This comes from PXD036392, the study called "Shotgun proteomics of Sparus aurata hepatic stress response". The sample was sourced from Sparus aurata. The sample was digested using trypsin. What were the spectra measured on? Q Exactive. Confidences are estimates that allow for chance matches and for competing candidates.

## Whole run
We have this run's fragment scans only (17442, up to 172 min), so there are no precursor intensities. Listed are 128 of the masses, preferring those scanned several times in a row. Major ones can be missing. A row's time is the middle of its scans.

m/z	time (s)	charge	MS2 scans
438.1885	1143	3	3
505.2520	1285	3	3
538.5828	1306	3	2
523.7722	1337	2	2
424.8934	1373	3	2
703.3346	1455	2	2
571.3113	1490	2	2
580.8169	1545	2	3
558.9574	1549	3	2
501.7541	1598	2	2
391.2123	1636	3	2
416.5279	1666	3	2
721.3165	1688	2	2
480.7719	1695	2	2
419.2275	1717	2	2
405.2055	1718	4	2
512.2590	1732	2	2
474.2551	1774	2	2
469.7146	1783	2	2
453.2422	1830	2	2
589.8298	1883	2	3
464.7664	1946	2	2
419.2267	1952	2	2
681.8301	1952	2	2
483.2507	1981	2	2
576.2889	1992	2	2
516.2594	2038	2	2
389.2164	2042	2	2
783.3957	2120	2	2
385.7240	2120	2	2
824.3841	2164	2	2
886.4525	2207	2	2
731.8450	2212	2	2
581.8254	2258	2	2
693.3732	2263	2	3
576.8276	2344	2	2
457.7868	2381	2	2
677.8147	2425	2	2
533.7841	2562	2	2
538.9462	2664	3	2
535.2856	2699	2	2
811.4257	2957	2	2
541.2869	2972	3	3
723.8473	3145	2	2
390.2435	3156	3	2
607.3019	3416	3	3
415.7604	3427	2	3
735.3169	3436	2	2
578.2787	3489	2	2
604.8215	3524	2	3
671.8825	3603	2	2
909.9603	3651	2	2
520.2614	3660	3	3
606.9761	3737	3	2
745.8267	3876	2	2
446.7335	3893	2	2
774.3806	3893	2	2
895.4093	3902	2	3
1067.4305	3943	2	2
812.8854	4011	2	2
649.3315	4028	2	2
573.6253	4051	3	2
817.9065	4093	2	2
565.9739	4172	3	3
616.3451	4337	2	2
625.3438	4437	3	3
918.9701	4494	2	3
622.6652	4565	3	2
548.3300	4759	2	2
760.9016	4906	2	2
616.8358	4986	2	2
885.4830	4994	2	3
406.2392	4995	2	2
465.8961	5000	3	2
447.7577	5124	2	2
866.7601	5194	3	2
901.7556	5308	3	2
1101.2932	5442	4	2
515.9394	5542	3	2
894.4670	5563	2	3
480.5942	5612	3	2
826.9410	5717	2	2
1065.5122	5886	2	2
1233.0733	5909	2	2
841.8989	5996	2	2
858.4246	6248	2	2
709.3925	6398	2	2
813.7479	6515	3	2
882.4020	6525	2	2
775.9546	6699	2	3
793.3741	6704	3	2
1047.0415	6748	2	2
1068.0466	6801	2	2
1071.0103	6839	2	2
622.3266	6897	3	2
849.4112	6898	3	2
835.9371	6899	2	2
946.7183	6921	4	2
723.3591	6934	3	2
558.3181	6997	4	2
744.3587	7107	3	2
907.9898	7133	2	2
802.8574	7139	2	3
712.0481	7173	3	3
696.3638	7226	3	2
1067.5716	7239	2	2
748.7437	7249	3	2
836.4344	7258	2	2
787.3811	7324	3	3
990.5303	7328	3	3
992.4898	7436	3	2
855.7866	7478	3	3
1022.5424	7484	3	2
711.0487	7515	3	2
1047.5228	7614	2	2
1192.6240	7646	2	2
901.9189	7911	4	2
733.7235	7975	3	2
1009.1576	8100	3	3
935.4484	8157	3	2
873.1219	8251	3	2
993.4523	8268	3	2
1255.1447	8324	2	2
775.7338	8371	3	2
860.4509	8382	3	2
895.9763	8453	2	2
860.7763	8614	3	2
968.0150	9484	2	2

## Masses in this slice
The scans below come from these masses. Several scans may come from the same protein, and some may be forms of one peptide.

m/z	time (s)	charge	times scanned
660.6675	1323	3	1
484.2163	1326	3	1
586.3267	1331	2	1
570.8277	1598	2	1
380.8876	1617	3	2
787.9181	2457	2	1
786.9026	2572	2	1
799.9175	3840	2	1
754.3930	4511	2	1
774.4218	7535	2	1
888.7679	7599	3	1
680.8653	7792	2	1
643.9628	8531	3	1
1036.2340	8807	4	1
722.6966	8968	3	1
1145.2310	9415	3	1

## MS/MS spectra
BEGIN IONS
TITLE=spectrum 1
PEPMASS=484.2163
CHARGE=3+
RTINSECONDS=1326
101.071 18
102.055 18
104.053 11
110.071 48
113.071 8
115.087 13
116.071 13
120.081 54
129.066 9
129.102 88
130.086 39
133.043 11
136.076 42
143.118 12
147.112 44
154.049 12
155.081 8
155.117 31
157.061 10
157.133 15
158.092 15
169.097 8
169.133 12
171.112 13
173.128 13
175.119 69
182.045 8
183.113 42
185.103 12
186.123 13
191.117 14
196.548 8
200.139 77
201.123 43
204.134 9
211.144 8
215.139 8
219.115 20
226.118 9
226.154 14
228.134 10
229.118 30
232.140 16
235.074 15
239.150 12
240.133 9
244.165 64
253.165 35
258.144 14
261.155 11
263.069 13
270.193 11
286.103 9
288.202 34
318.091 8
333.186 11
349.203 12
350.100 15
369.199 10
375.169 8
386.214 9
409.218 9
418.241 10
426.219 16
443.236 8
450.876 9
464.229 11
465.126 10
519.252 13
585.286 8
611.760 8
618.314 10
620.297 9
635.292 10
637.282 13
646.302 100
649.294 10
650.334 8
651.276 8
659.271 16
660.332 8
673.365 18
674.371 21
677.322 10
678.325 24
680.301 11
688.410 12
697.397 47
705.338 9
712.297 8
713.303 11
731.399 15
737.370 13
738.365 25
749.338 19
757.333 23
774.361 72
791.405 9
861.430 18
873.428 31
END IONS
Putative peptide: LDSDM(ox)VQYGGHGR 99%
Fragment matches: 175.119: y1 +R; 232.140: y2 +G; 369.199: y3 +H; 185.103: y3++; 426.219: y4 +G; 646.302: y6 +YG; 774.361: y7 +Q; 873.428: y8 +V; 611.760: y11++ +SDM(ox); 229.118: b2 +LD; 158.092: y1-NH3; 757.333: y7-NH3; 659.271: b6-H2O; 201.123: a2; 318.091: int DSD; 350.100: int SDM(ox); 375.169: int M(ox)VQ; 465.126: int DSDM(ox); 101.071: Imm-Q; 104.053: Imm-M; 110.071: Imm-H; 136.076: Imm-Y

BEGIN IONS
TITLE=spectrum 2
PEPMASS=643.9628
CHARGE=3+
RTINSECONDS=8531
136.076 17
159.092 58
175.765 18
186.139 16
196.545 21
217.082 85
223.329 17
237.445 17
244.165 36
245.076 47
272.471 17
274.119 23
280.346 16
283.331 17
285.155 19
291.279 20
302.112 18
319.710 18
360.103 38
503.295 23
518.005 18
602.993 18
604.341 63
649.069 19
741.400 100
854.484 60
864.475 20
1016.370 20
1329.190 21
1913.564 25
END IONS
Putative peptide: DEDWDMGNIIHTLTNR 90%
Fragment matches: 503.295: y4; 604.341: y5 +T; 741.400: y6 +H; 854.484: y7 +I; 245.076: b2 +DE; 360.103: b3 +D; 217.082: a2; 274.119: int DW-CO; 285.155: int GNI; 302.112: int DW; 159.092: Imm-W

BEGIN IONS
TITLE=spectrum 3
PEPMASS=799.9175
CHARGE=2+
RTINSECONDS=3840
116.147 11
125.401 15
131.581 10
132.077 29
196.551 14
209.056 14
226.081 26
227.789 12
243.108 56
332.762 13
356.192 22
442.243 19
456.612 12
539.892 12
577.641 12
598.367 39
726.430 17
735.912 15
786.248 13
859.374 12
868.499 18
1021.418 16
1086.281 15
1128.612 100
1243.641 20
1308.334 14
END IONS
Putative peptide: NQLDPYAAQPQVVR 90%
Fragment matches: 598.367: y5; 726.430: y6 +Q; 868.499: y8 +AA; 1128.612: y10 +PY; 1243.641: y11 +D; 243.108: b2 +NQ; 356.192: b3 +L; 226.081: b2-NH3

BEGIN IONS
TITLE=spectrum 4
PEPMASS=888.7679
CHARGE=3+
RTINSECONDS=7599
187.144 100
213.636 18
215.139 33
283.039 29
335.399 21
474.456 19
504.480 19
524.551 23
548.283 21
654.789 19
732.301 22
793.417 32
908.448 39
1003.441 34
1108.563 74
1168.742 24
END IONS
Putative peptide: TITNFASAHDVDGNLSIDYLLNDR 60%
Fragment matches: 793.417: y6; 908.448: y7 +D; 1108.563: y9 +SI; 215.139: b2 +TI; 187.144: a2

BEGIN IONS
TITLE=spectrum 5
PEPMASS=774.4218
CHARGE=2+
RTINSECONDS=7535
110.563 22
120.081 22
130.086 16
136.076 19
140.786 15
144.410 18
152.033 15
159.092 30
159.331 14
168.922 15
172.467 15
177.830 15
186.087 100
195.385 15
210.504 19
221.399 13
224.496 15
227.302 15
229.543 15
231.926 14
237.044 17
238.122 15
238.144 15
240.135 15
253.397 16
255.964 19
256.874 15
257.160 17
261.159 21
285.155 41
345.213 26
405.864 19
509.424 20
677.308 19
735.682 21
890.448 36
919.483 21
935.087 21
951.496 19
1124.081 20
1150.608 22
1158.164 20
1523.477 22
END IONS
Putative peptide: ANVLFIFNFHPTK 90%
Fragment matches: 345.213: y3 +PTK; 890.448: y7; 1150.608: y9 +FI; 186.087: b2 +AN; 285.155: b3 +V; 130.086: y1-NH3; 257.160: a3; 120.081: Imm-F

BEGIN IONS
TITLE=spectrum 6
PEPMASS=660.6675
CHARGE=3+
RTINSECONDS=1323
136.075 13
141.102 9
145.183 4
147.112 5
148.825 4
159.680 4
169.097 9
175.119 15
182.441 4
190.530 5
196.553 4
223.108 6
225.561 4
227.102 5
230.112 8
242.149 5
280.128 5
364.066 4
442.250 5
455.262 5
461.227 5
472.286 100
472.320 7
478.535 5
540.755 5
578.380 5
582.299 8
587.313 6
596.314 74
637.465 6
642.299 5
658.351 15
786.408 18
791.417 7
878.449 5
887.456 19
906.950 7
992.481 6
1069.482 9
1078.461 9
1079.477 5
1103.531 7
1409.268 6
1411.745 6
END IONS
Putative peptide: APEQRPAQNTTQADPSLR 99%
Fragment matches: 175.119: y1 +R; 472.286: y4 +PSL; 587.313: y5 +D; 658.351: y6 +A; 786.408: y7 +Q; 887.456: y8 +T; 169.097: b2 +AP; 582.299: b5 +EQR; 878.449: b8 +PAQ; 992.481: b9 +N; 455.262: y4-NH3; 280.128: b3-H2O; 141.102: a2; 227.102: int PE; 230.112: int TQ

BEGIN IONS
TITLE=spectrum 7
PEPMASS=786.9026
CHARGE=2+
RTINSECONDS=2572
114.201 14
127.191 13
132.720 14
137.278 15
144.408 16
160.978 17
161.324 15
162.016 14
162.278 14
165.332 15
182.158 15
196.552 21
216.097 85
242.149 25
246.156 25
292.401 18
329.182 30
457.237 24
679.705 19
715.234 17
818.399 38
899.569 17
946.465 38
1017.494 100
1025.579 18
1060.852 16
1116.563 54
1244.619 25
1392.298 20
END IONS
Putative peptide: TNIQVAQSQVEEAR 99%
Fragment matches: 246.156: y2 +AR; 818.399: y7; 946.465: y8 +Q; 1017.494: y9 +A; 1116.563: y10 +V; 1244.619: y11 +Q; 216.097: b2 +TN; 329.182: b3 +I; 457.237: b4 +Q; 242.149: int IQ

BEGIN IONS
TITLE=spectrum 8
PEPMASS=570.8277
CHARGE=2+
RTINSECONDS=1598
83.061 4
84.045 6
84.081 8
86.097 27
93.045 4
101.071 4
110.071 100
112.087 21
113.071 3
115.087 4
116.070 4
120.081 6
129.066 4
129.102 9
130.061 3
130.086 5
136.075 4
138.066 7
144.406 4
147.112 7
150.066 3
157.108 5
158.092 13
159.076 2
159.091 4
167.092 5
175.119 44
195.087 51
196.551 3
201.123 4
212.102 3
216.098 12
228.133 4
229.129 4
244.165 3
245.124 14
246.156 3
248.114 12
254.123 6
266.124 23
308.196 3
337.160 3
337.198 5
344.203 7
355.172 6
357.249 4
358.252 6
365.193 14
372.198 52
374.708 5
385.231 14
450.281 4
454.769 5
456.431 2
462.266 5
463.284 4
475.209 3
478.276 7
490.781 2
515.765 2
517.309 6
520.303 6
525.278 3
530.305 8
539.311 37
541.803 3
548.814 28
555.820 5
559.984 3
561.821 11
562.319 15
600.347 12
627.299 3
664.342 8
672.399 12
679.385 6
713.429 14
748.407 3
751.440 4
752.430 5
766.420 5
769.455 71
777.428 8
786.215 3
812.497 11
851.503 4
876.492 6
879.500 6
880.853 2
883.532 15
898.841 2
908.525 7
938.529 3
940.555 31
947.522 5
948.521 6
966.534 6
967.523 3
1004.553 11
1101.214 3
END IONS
Putative peptide: TNRPPISISR 99%
Fragment matches: 175.119: y1 +R; 462.266: y4 +SIS; 672.399: y6 +PI; 769.455: y7 +P; 385.231: y7++; 463.284: y8++ +R; 520.303: y9++ +N; 216.098: b2 +TN; 372.198: b3 +R; 679.385: b6 +PPI; 766.420: b7 +S; 879.500: b8 +I; 966.534: b9 +S; 157.108: y1-H2O; 158.092: y1-NH3; 245.124: y2-NH3; 751.440: y7-H2O; 752.430: y7-NH3; 908.525: y8-NH3; 454.769: y8-NH3++; 355.172: b3-NH3; 748.407: b7-H2O; 374.708: b7-H2O++; 948.521: b9-H2O; 344.203: a3; 851.503: a8; 561.821: precursor-H2O++; 562.319: precursor-NH3++; 308.196: int PPI; 86.097: Imm-L/I; 112.087: Imm-R-NH3
Apparently also in the isolation window: HGAVIM(ox)TGIAR/2 at m/z 571.31, with 195.087: b2; 246.156: y2; 266.124: b3; 365.193: b4; 478.276: b5; 517.309: y5; 664.342: y6; 777.428: y7; 876.492: y8; 1004.553: y10

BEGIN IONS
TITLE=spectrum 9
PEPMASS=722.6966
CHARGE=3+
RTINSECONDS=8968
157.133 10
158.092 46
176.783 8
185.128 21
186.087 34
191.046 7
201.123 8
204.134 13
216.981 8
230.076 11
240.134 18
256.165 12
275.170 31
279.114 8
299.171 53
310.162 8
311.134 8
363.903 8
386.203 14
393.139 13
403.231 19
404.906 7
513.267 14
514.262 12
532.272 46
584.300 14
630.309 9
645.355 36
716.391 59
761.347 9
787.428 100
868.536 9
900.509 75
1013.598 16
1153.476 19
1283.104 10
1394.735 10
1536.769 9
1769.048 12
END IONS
Putative peptide: NAITTEMYNDIIAALEQAGK 99%
Fragment matches: 204.134: y2 +GK; 275.170: y3 +A; 403.231: y4 +Q; 532.272: y5 +E; 645.355: y6 +L; 716.391: y7 +A; 787.428: y8 +A; 900.509: y9 +I; 1013.598: y10 +I; 1536.769: y14; 186.087: b2 +NA; 299.171: b3 +I; 630.309: b6 +TTE; 761.347: b7 +M; 1153.476: b10 +YND; 386.203: y4-NH3; 514.262: y5-H2O; 158.092: a2; 157.133: int AI-CO; 185.128: int AI; 230.076: int ND; 256.165: int IAA; 393.139: int YND

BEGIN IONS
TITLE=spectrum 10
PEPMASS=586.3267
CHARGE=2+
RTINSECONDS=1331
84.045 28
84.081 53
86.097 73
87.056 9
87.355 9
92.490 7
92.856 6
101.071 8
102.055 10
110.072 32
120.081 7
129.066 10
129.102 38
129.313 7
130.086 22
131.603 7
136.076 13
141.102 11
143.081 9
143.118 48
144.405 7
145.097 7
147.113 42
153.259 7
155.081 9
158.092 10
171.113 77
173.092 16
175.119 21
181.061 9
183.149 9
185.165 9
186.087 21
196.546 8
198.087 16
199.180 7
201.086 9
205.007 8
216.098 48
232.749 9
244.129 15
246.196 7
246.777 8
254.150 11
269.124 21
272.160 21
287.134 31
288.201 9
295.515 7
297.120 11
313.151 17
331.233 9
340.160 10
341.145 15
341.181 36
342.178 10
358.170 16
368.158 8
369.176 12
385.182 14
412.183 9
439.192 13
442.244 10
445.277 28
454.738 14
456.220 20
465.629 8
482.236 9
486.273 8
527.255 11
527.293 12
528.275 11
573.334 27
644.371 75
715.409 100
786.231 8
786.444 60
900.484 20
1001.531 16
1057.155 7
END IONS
Putative peptide: VATNAAAQNAIK 99%
Fragment matches: 147.113: y1 +K; 331.233: y3 +AI; 445.277: y4 +N; 573.334: y5 +Q; 644.371: y6 +A; 715.409: y7 +A; 786.444: y8 +A; 900.484: y9 +N; 1001.531: y10 +T; 171.113: b2 +VA; 272.160: b3 +T; 528.275: b6 +NAA; 129.102: y1-H2O; 130.086: y1-NH3; 254.150: b3-H2O; 369.176: b4-NH3; 143.118: a2; 143.081: int AA; 145.097: int AT-CO; 155.081: int AT-H2O; 158.092: int NA-CO; 173.092: int AT; 186.087: int NA; 198.087: int TN-H2O; 216.098: int TN; 269.124: int ATN-H2O; 287.134: int ATN; 342.178: int AAAQ; 358.170: int ATNA; 385.182: int AAQN; 84.045: Imm-Q-NH3; 84.081: Imm-K-NH3; 86.097: Imm-L/I; 87.056: Imm-N; 101.071: Imm-Q

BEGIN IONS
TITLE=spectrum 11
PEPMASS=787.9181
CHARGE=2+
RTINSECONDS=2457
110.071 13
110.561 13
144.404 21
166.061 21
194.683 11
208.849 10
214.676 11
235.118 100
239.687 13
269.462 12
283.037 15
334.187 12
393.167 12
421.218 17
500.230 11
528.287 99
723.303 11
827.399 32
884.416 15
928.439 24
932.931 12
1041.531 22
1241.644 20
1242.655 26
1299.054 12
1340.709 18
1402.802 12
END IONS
Putative peptide: PHVSIITPSDPQQR 99%
Fragment matches: 528.287: y4; 827.399: y7 +PSD; 928.439: y8 +T; 1041.531: y9 +I; 1241.644: y11 +SI; 1340.709: y12 +V; 235.118: b2 +PH; 334.187: b3 +V; 421.218: b4 +S; 110.071: Imm-H; 1242.655: y11 isotope

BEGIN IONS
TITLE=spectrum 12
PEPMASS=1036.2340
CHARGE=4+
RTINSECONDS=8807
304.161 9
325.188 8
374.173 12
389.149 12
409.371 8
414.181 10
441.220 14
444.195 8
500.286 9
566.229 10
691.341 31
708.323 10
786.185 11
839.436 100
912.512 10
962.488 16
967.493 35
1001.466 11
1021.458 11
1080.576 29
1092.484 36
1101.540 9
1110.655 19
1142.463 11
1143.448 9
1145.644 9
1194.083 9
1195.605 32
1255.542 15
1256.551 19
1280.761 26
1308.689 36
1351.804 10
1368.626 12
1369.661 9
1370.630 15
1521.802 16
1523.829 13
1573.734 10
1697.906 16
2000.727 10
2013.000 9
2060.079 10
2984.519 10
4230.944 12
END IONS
Putative peptide: LLYEC(cam)NPMAYIMEQAGGMATTGSMNVLDIQPTSIHER 90%
Fragment matches: 304.161: y2 +ER; 441.220: y3 +H; 839.436: y7; 967.493: y8 +Q; 1080.576: y9 +I; 1195.605: y10 +D; 1308.689: y11 +L; 1521.802: y13 +NV; 1092.484: b9; 1255.542: b10 +Y; 1368.626: b11 +I; 374.173: int IME; 389.149: int MEQ; 414.181: int NPMA; 566.229: int LYEC(cam); 1256.551: b10 isotope

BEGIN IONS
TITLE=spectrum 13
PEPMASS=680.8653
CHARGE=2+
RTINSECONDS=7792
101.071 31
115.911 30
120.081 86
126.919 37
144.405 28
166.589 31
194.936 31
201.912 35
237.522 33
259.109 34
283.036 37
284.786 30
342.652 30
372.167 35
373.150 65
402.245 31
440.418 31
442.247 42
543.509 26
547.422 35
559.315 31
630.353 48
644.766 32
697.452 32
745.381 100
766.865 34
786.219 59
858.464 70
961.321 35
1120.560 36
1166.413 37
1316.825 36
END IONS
Putative peptide: QFNLLDIDNLR 90%
Fragment matches: 402.245: y3 +NLR; 630.353: y5 +ID; 745.381: y6 +D; 858.464: y7 +L; 259.109: b2-NH3; 372.167: b3-H2O; 373.150: b3-NH3; 101.071: a1; 120.081: Imm-F

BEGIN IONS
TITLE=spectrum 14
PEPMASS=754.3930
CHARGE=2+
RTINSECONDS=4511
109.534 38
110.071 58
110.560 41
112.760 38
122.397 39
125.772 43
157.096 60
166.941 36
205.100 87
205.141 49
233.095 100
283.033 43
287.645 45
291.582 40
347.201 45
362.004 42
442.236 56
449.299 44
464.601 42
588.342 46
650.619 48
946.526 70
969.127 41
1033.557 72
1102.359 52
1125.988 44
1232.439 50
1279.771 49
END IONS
Putative peptide: TMLESSTGLIQTAR 90%
Fragment matches: 347.201: y3 +TAR; 588.342: y5 +IQ; 946.526: y9; 1033.557: y10 +S; 233.095: b2 +TM; 205.100: a2

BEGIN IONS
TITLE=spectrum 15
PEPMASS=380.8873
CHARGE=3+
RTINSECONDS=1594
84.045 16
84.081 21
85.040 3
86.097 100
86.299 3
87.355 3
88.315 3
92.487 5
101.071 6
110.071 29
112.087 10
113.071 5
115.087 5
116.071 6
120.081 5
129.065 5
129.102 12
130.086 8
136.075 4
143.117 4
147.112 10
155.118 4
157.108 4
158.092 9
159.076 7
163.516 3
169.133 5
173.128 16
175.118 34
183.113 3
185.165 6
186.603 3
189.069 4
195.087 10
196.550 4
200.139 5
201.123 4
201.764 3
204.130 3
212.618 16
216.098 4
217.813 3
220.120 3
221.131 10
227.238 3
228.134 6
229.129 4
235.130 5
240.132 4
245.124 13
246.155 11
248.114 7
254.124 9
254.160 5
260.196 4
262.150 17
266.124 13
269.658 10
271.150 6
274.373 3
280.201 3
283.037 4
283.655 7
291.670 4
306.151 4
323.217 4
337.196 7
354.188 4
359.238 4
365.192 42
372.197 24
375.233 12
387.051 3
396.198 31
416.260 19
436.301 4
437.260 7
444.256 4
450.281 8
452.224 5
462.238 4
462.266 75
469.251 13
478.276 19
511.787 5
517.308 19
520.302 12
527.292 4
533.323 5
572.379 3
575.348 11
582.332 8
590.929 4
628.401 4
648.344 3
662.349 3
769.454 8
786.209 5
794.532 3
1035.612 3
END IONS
The same neutral mass as scan 8, in a different charge state and at about the same time. Recurring here: that scan's b2, b3, y1, y4, y7 and y9++.
Putative peptide: TNRPPISISR 99%
Fragment matches: 175.118: y1 +R; 262.150: y2 +S; 375.233: y3 +I; 462.266: y4 +S; 575.348: y5 +I; 769.454: y7 +PP; 520.302: y9++ +NR; 216.098: b2 +TN; 372.197: b3 +R; 186.603: b3++; 469.251: b4 +P; 235.130: b4++; 283.655: b5++ +P; 157.108: y1-H2O; 158.092: y1-NH3; 245.124: y2-NH3; 444.256: y4-H2O; 511.787: y9-NH3++; 354.188: b3-H2O; 452.224: b4-NH3; 86.097: Imm-L/I; 112.087: Imm-R-NH3
Apparently also in the isolation window: HGAVIM(ox)TGIAR/3 at m/z 381.21, with 195.087: b2; 246.155: y2; 266.124: b3; 359.238: y3; 365.192: b4; 416.260: y4; 478.276: b5; 517.308: y5

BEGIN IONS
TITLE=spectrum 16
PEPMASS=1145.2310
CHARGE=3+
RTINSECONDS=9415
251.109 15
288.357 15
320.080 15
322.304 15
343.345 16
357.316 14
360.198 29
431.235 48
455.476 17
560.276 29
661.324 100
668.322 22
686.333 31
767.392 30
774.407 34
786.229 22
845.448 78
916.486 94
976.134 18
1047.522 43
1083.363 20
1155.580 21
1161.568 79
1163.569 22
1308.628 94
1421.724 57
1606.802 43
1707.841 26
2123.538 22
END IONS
Putative peptide: EGESIAVVMLSGVQYYTGQLFNMAAITEAGQR 90%
Fragment matches: 360.198: y3 +GQR; 431.235: y4 +A; 560.276: y5 +E; 661.324: y6 +T; 774.407: y7 +I; 845.448: y8 +A; 916.486: y9 +A; 1047.522: y10 +M; 1161.568: y11 +N; 1308.628: y12 +F; 1421.724: y13 +L; 1606.802: y15 +GQ; 1707.841: y16 +T; 686.333: b7; 668.322: b7-H2O; 767.392: b8-H2O; 1155.580: b12-H2O

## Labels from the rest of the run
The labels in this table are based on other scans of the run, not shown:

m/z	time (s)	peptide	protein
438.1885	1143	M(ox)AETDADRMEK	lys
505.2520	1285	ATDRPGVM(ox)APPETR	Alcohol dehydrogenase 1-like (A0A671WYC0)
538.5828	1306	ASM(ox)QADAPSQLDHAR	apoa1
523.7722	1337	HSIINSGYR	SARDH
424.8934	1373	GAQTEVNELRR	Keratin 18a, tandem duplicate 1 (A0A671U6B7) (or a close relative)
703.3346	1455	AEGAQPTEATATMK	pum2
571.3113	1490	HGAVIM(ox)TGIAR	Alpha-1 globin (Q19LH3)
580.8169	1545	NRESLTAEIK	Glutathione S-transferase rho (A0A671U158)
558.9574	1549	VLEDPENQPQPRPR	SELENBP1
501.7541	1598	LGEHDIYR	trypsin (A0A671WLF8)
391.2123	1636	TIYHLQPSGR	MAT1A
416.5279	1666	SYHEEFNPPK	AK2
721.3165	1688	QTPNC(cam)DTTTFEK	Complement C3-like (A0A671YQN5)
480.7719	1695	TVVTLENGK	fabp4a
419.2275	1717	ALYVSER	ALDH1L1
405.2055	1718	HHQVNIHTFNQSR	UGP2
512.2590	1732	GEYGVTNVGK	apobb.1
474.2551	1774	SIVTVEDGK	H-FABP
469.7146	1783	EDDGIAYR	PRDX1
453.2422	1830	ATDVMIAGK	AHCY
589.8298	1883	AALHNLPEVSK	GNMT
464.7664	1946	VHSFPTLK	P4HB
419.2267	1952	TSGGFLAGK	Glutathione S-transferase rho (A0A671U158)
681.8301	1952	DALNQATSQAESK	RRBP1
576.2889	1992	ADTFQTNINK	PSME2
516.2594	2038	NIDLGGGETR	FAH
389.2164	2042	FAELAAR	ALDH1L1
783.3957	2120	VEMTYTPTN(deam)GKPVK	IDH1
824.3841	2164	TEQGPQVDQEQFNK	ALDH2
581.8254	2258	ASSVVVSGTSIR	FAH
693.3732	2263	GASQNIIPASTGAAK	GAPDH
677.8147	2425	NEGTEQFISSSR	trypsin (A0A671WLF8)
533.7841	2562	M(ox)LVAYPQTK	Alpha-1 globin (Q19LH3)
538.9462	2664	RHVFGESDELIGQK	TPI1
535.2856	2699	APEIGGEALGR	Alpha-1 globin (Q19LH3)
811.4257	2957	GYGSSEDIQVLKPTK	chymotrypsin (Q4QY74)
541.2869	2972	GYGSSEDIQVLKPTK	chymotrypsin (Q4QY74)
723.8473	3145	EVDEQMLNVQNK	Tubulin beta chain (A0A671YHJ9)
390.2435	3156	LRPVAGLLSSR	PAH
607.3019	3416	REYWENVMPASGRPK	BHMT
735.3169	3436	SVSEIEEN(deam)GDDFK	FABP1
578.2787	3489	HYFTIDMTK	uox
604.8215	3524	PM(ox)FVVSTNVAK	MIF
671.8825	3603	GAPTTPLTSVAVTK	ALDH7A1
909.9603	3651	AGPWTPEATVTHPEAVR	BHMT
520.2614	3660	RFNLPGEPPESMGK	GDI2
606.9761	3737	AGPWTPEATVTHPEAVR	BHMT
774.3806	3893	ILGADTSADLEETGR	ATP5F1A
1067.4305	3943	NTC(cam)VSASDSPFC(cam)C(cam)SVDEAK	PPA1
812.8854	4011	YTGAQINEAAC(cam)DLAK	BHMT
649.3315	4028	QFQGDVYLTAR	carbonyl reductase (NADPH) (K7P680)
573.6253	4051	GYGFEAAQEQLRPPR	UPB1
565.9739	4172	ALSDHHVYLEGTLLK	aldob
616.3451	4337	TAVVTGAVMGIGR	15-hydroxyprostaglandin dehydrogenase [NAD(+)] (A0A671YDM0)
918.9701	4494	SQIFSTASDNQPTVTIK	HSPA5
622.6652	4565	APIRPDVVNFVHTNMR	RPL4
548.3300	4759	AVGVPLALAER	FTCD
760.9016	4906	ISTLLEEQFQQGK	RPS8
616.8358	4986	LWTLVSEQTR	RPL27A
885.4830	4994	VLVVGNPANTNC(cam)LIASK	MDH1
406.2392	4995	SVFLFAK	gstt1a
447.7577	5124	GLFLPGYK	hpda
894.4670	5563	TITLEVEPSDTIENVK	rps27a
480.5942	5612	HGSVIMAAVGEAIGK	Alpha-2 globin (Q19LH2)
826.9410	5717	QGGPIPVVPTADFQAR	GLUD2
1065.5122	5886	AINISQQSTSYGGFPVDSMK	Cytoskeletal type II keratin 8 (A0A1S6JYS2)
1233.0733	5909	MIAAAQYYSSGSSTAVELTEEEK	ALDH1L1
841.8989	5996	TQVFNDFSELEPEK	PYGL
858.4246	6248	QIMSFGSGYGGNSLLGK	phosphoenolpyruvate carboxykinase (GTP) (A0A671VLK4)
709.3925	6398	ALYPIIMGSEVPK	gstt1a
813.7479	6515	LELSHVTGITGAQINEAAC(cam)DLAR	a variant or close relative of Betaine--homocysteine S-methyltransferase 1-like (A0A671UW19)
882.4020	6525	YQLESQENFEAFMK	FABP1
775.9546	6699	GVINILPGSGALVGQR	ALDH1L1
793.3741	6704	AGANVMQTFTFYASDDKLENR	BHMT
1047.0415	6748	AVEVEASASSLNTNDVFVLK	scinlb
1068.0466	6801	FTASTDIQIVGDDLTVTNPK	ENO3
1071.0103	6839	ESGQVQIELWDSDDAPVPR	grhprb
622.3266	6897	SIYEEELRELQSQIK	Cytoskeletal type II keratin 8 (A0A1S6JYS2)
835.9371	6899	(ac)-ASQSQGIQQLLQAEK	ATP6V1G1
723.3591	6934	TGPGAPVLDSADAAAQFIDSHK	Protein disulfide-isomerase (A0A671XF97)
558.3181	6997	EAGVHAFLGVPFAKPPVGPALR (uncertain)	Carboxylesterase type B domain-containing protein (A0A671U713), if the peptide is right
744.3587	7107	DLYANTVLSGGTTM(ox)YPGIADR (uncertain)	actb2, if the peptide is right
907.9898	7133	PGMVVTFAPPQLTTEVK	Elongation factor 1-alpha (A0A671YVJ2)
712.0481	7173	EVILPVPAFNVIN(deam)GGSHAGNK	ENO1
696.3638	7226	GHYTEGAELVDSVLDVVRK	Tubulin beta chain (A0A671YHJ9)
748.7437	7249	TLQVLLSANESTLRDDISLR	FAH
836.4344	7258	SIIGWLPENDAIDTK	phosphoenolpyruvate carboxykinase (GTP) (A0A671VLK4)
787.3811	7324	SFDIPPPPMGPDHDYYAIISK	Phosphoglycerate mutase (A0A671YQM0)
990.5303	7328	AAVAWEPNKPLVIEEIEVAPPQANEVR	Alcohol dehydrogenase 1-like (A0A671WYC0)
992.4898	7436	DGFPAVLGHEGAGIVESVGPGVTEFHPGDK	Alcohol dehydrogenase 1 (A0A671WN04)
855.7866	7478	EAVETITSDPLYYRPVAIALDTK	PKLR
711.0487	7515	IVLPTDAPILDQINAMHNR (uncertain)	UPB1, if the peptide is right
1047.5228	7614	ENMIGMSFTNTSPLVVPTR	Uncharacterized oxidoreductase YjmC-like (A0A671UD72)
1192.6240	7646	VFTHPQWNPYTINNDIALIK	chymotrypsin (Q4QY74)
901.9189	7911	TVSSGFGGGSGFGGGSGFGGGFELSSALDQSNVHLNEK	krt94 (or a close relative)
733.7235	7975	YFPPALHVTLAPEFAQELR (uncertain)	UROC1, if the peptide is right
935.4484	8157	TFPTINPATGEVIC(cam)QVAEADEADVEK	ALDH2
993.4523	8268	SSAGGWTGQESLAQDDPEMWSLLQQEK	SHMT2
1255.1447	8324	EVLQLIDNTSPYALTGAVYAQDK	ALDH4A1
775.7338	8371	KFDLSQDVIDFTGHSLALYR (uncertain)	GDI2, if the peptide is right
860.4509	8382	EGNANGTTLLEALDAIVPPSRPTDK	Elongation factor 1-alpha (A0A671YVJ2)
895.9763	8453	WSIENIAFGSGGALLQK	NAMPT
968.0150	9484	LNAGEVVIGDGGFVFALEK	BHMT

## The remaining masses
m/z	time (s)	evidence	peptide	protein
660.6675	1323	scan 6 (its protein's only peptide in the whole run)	APEQRPAQNTTQADPSLR	CDC73 (rests on one peptide)
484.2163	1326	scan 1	LDSDM(ox)VQYGGHGR	GBE1
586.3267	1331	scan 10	VATNAAAQNAIK	a variant or close relative of TLN1
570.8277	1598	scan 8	TNRPPISISR	RPL18
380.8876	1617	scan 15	TNRPPISISR	RPL18
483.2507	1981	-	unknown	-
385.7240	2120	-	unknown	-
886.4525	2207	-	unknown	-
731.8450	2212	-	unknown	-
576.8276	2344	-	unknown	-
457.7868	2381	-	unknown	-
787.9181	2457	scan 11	PHVSIITPSDPQQR	KYNU
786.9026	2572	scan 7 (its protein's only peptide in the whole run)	TNIQVAQSQVEEAR	DIABLO (rests on one peptide)
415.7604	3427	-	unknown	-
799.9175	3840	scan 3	NQLDPYAAQPQVVR	CTNND1
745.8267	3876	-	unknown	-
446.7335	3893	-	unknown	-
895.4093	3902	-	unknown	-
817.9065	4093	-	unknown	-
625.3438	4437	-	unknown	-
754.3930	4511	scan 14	TMLESSTGLIQTAR	TLN1
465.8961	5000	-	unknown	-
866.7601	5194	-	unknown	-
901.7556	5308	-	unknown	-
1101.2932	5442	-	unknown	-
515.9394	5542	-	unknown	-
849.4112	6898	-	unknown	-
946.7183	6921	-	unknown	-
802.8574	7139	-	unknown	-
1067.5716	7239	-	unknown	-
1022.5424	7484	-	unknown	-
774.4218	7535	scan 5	ANVLFIFNFHPTK	GBE1
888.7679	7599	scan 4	TITNFASAHDVDGNLSIDYLLNDR (uncertain)	tgm2l, if the peptide is right
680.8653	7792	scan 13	QFNLLDIDNLR	GBE1
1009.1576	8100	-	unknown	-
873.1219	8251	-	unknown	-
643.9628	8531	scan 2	DEDWDMGNIIHTLTNR	GBE1
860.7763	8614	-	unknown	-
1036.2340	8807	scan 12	LLYEC(cam)NPMAYIMEQAGGMATTGSMNVLDIQPTSIHER	fbp1b
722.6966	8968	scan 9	NAITTEMYNDIIAALEQAGK	ECI2
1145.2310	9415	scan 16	EGESIAVVMLSGVQYYTGQLFNMAAITEAGQR	KYNU

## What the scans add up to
- Scans 1, 2, 5 and 13: 4 peptides of 1,4-alpha-glucan branching enzyme (GBE1, A0A671V463). These scans cover residues 437-452, 551-561, 604-616 and 635-647 of its 689 residues.
- Scans 10 and 14: 2 peptides of Talin 1 (TLN1, A0A671YDV1) or of its close relatives.
- Scans 11 and 16: 2 peptides of Kynureninase (KYNU, A0A671YUM8). These scans cover residues 211-242 and 386-399 of its 462 residues.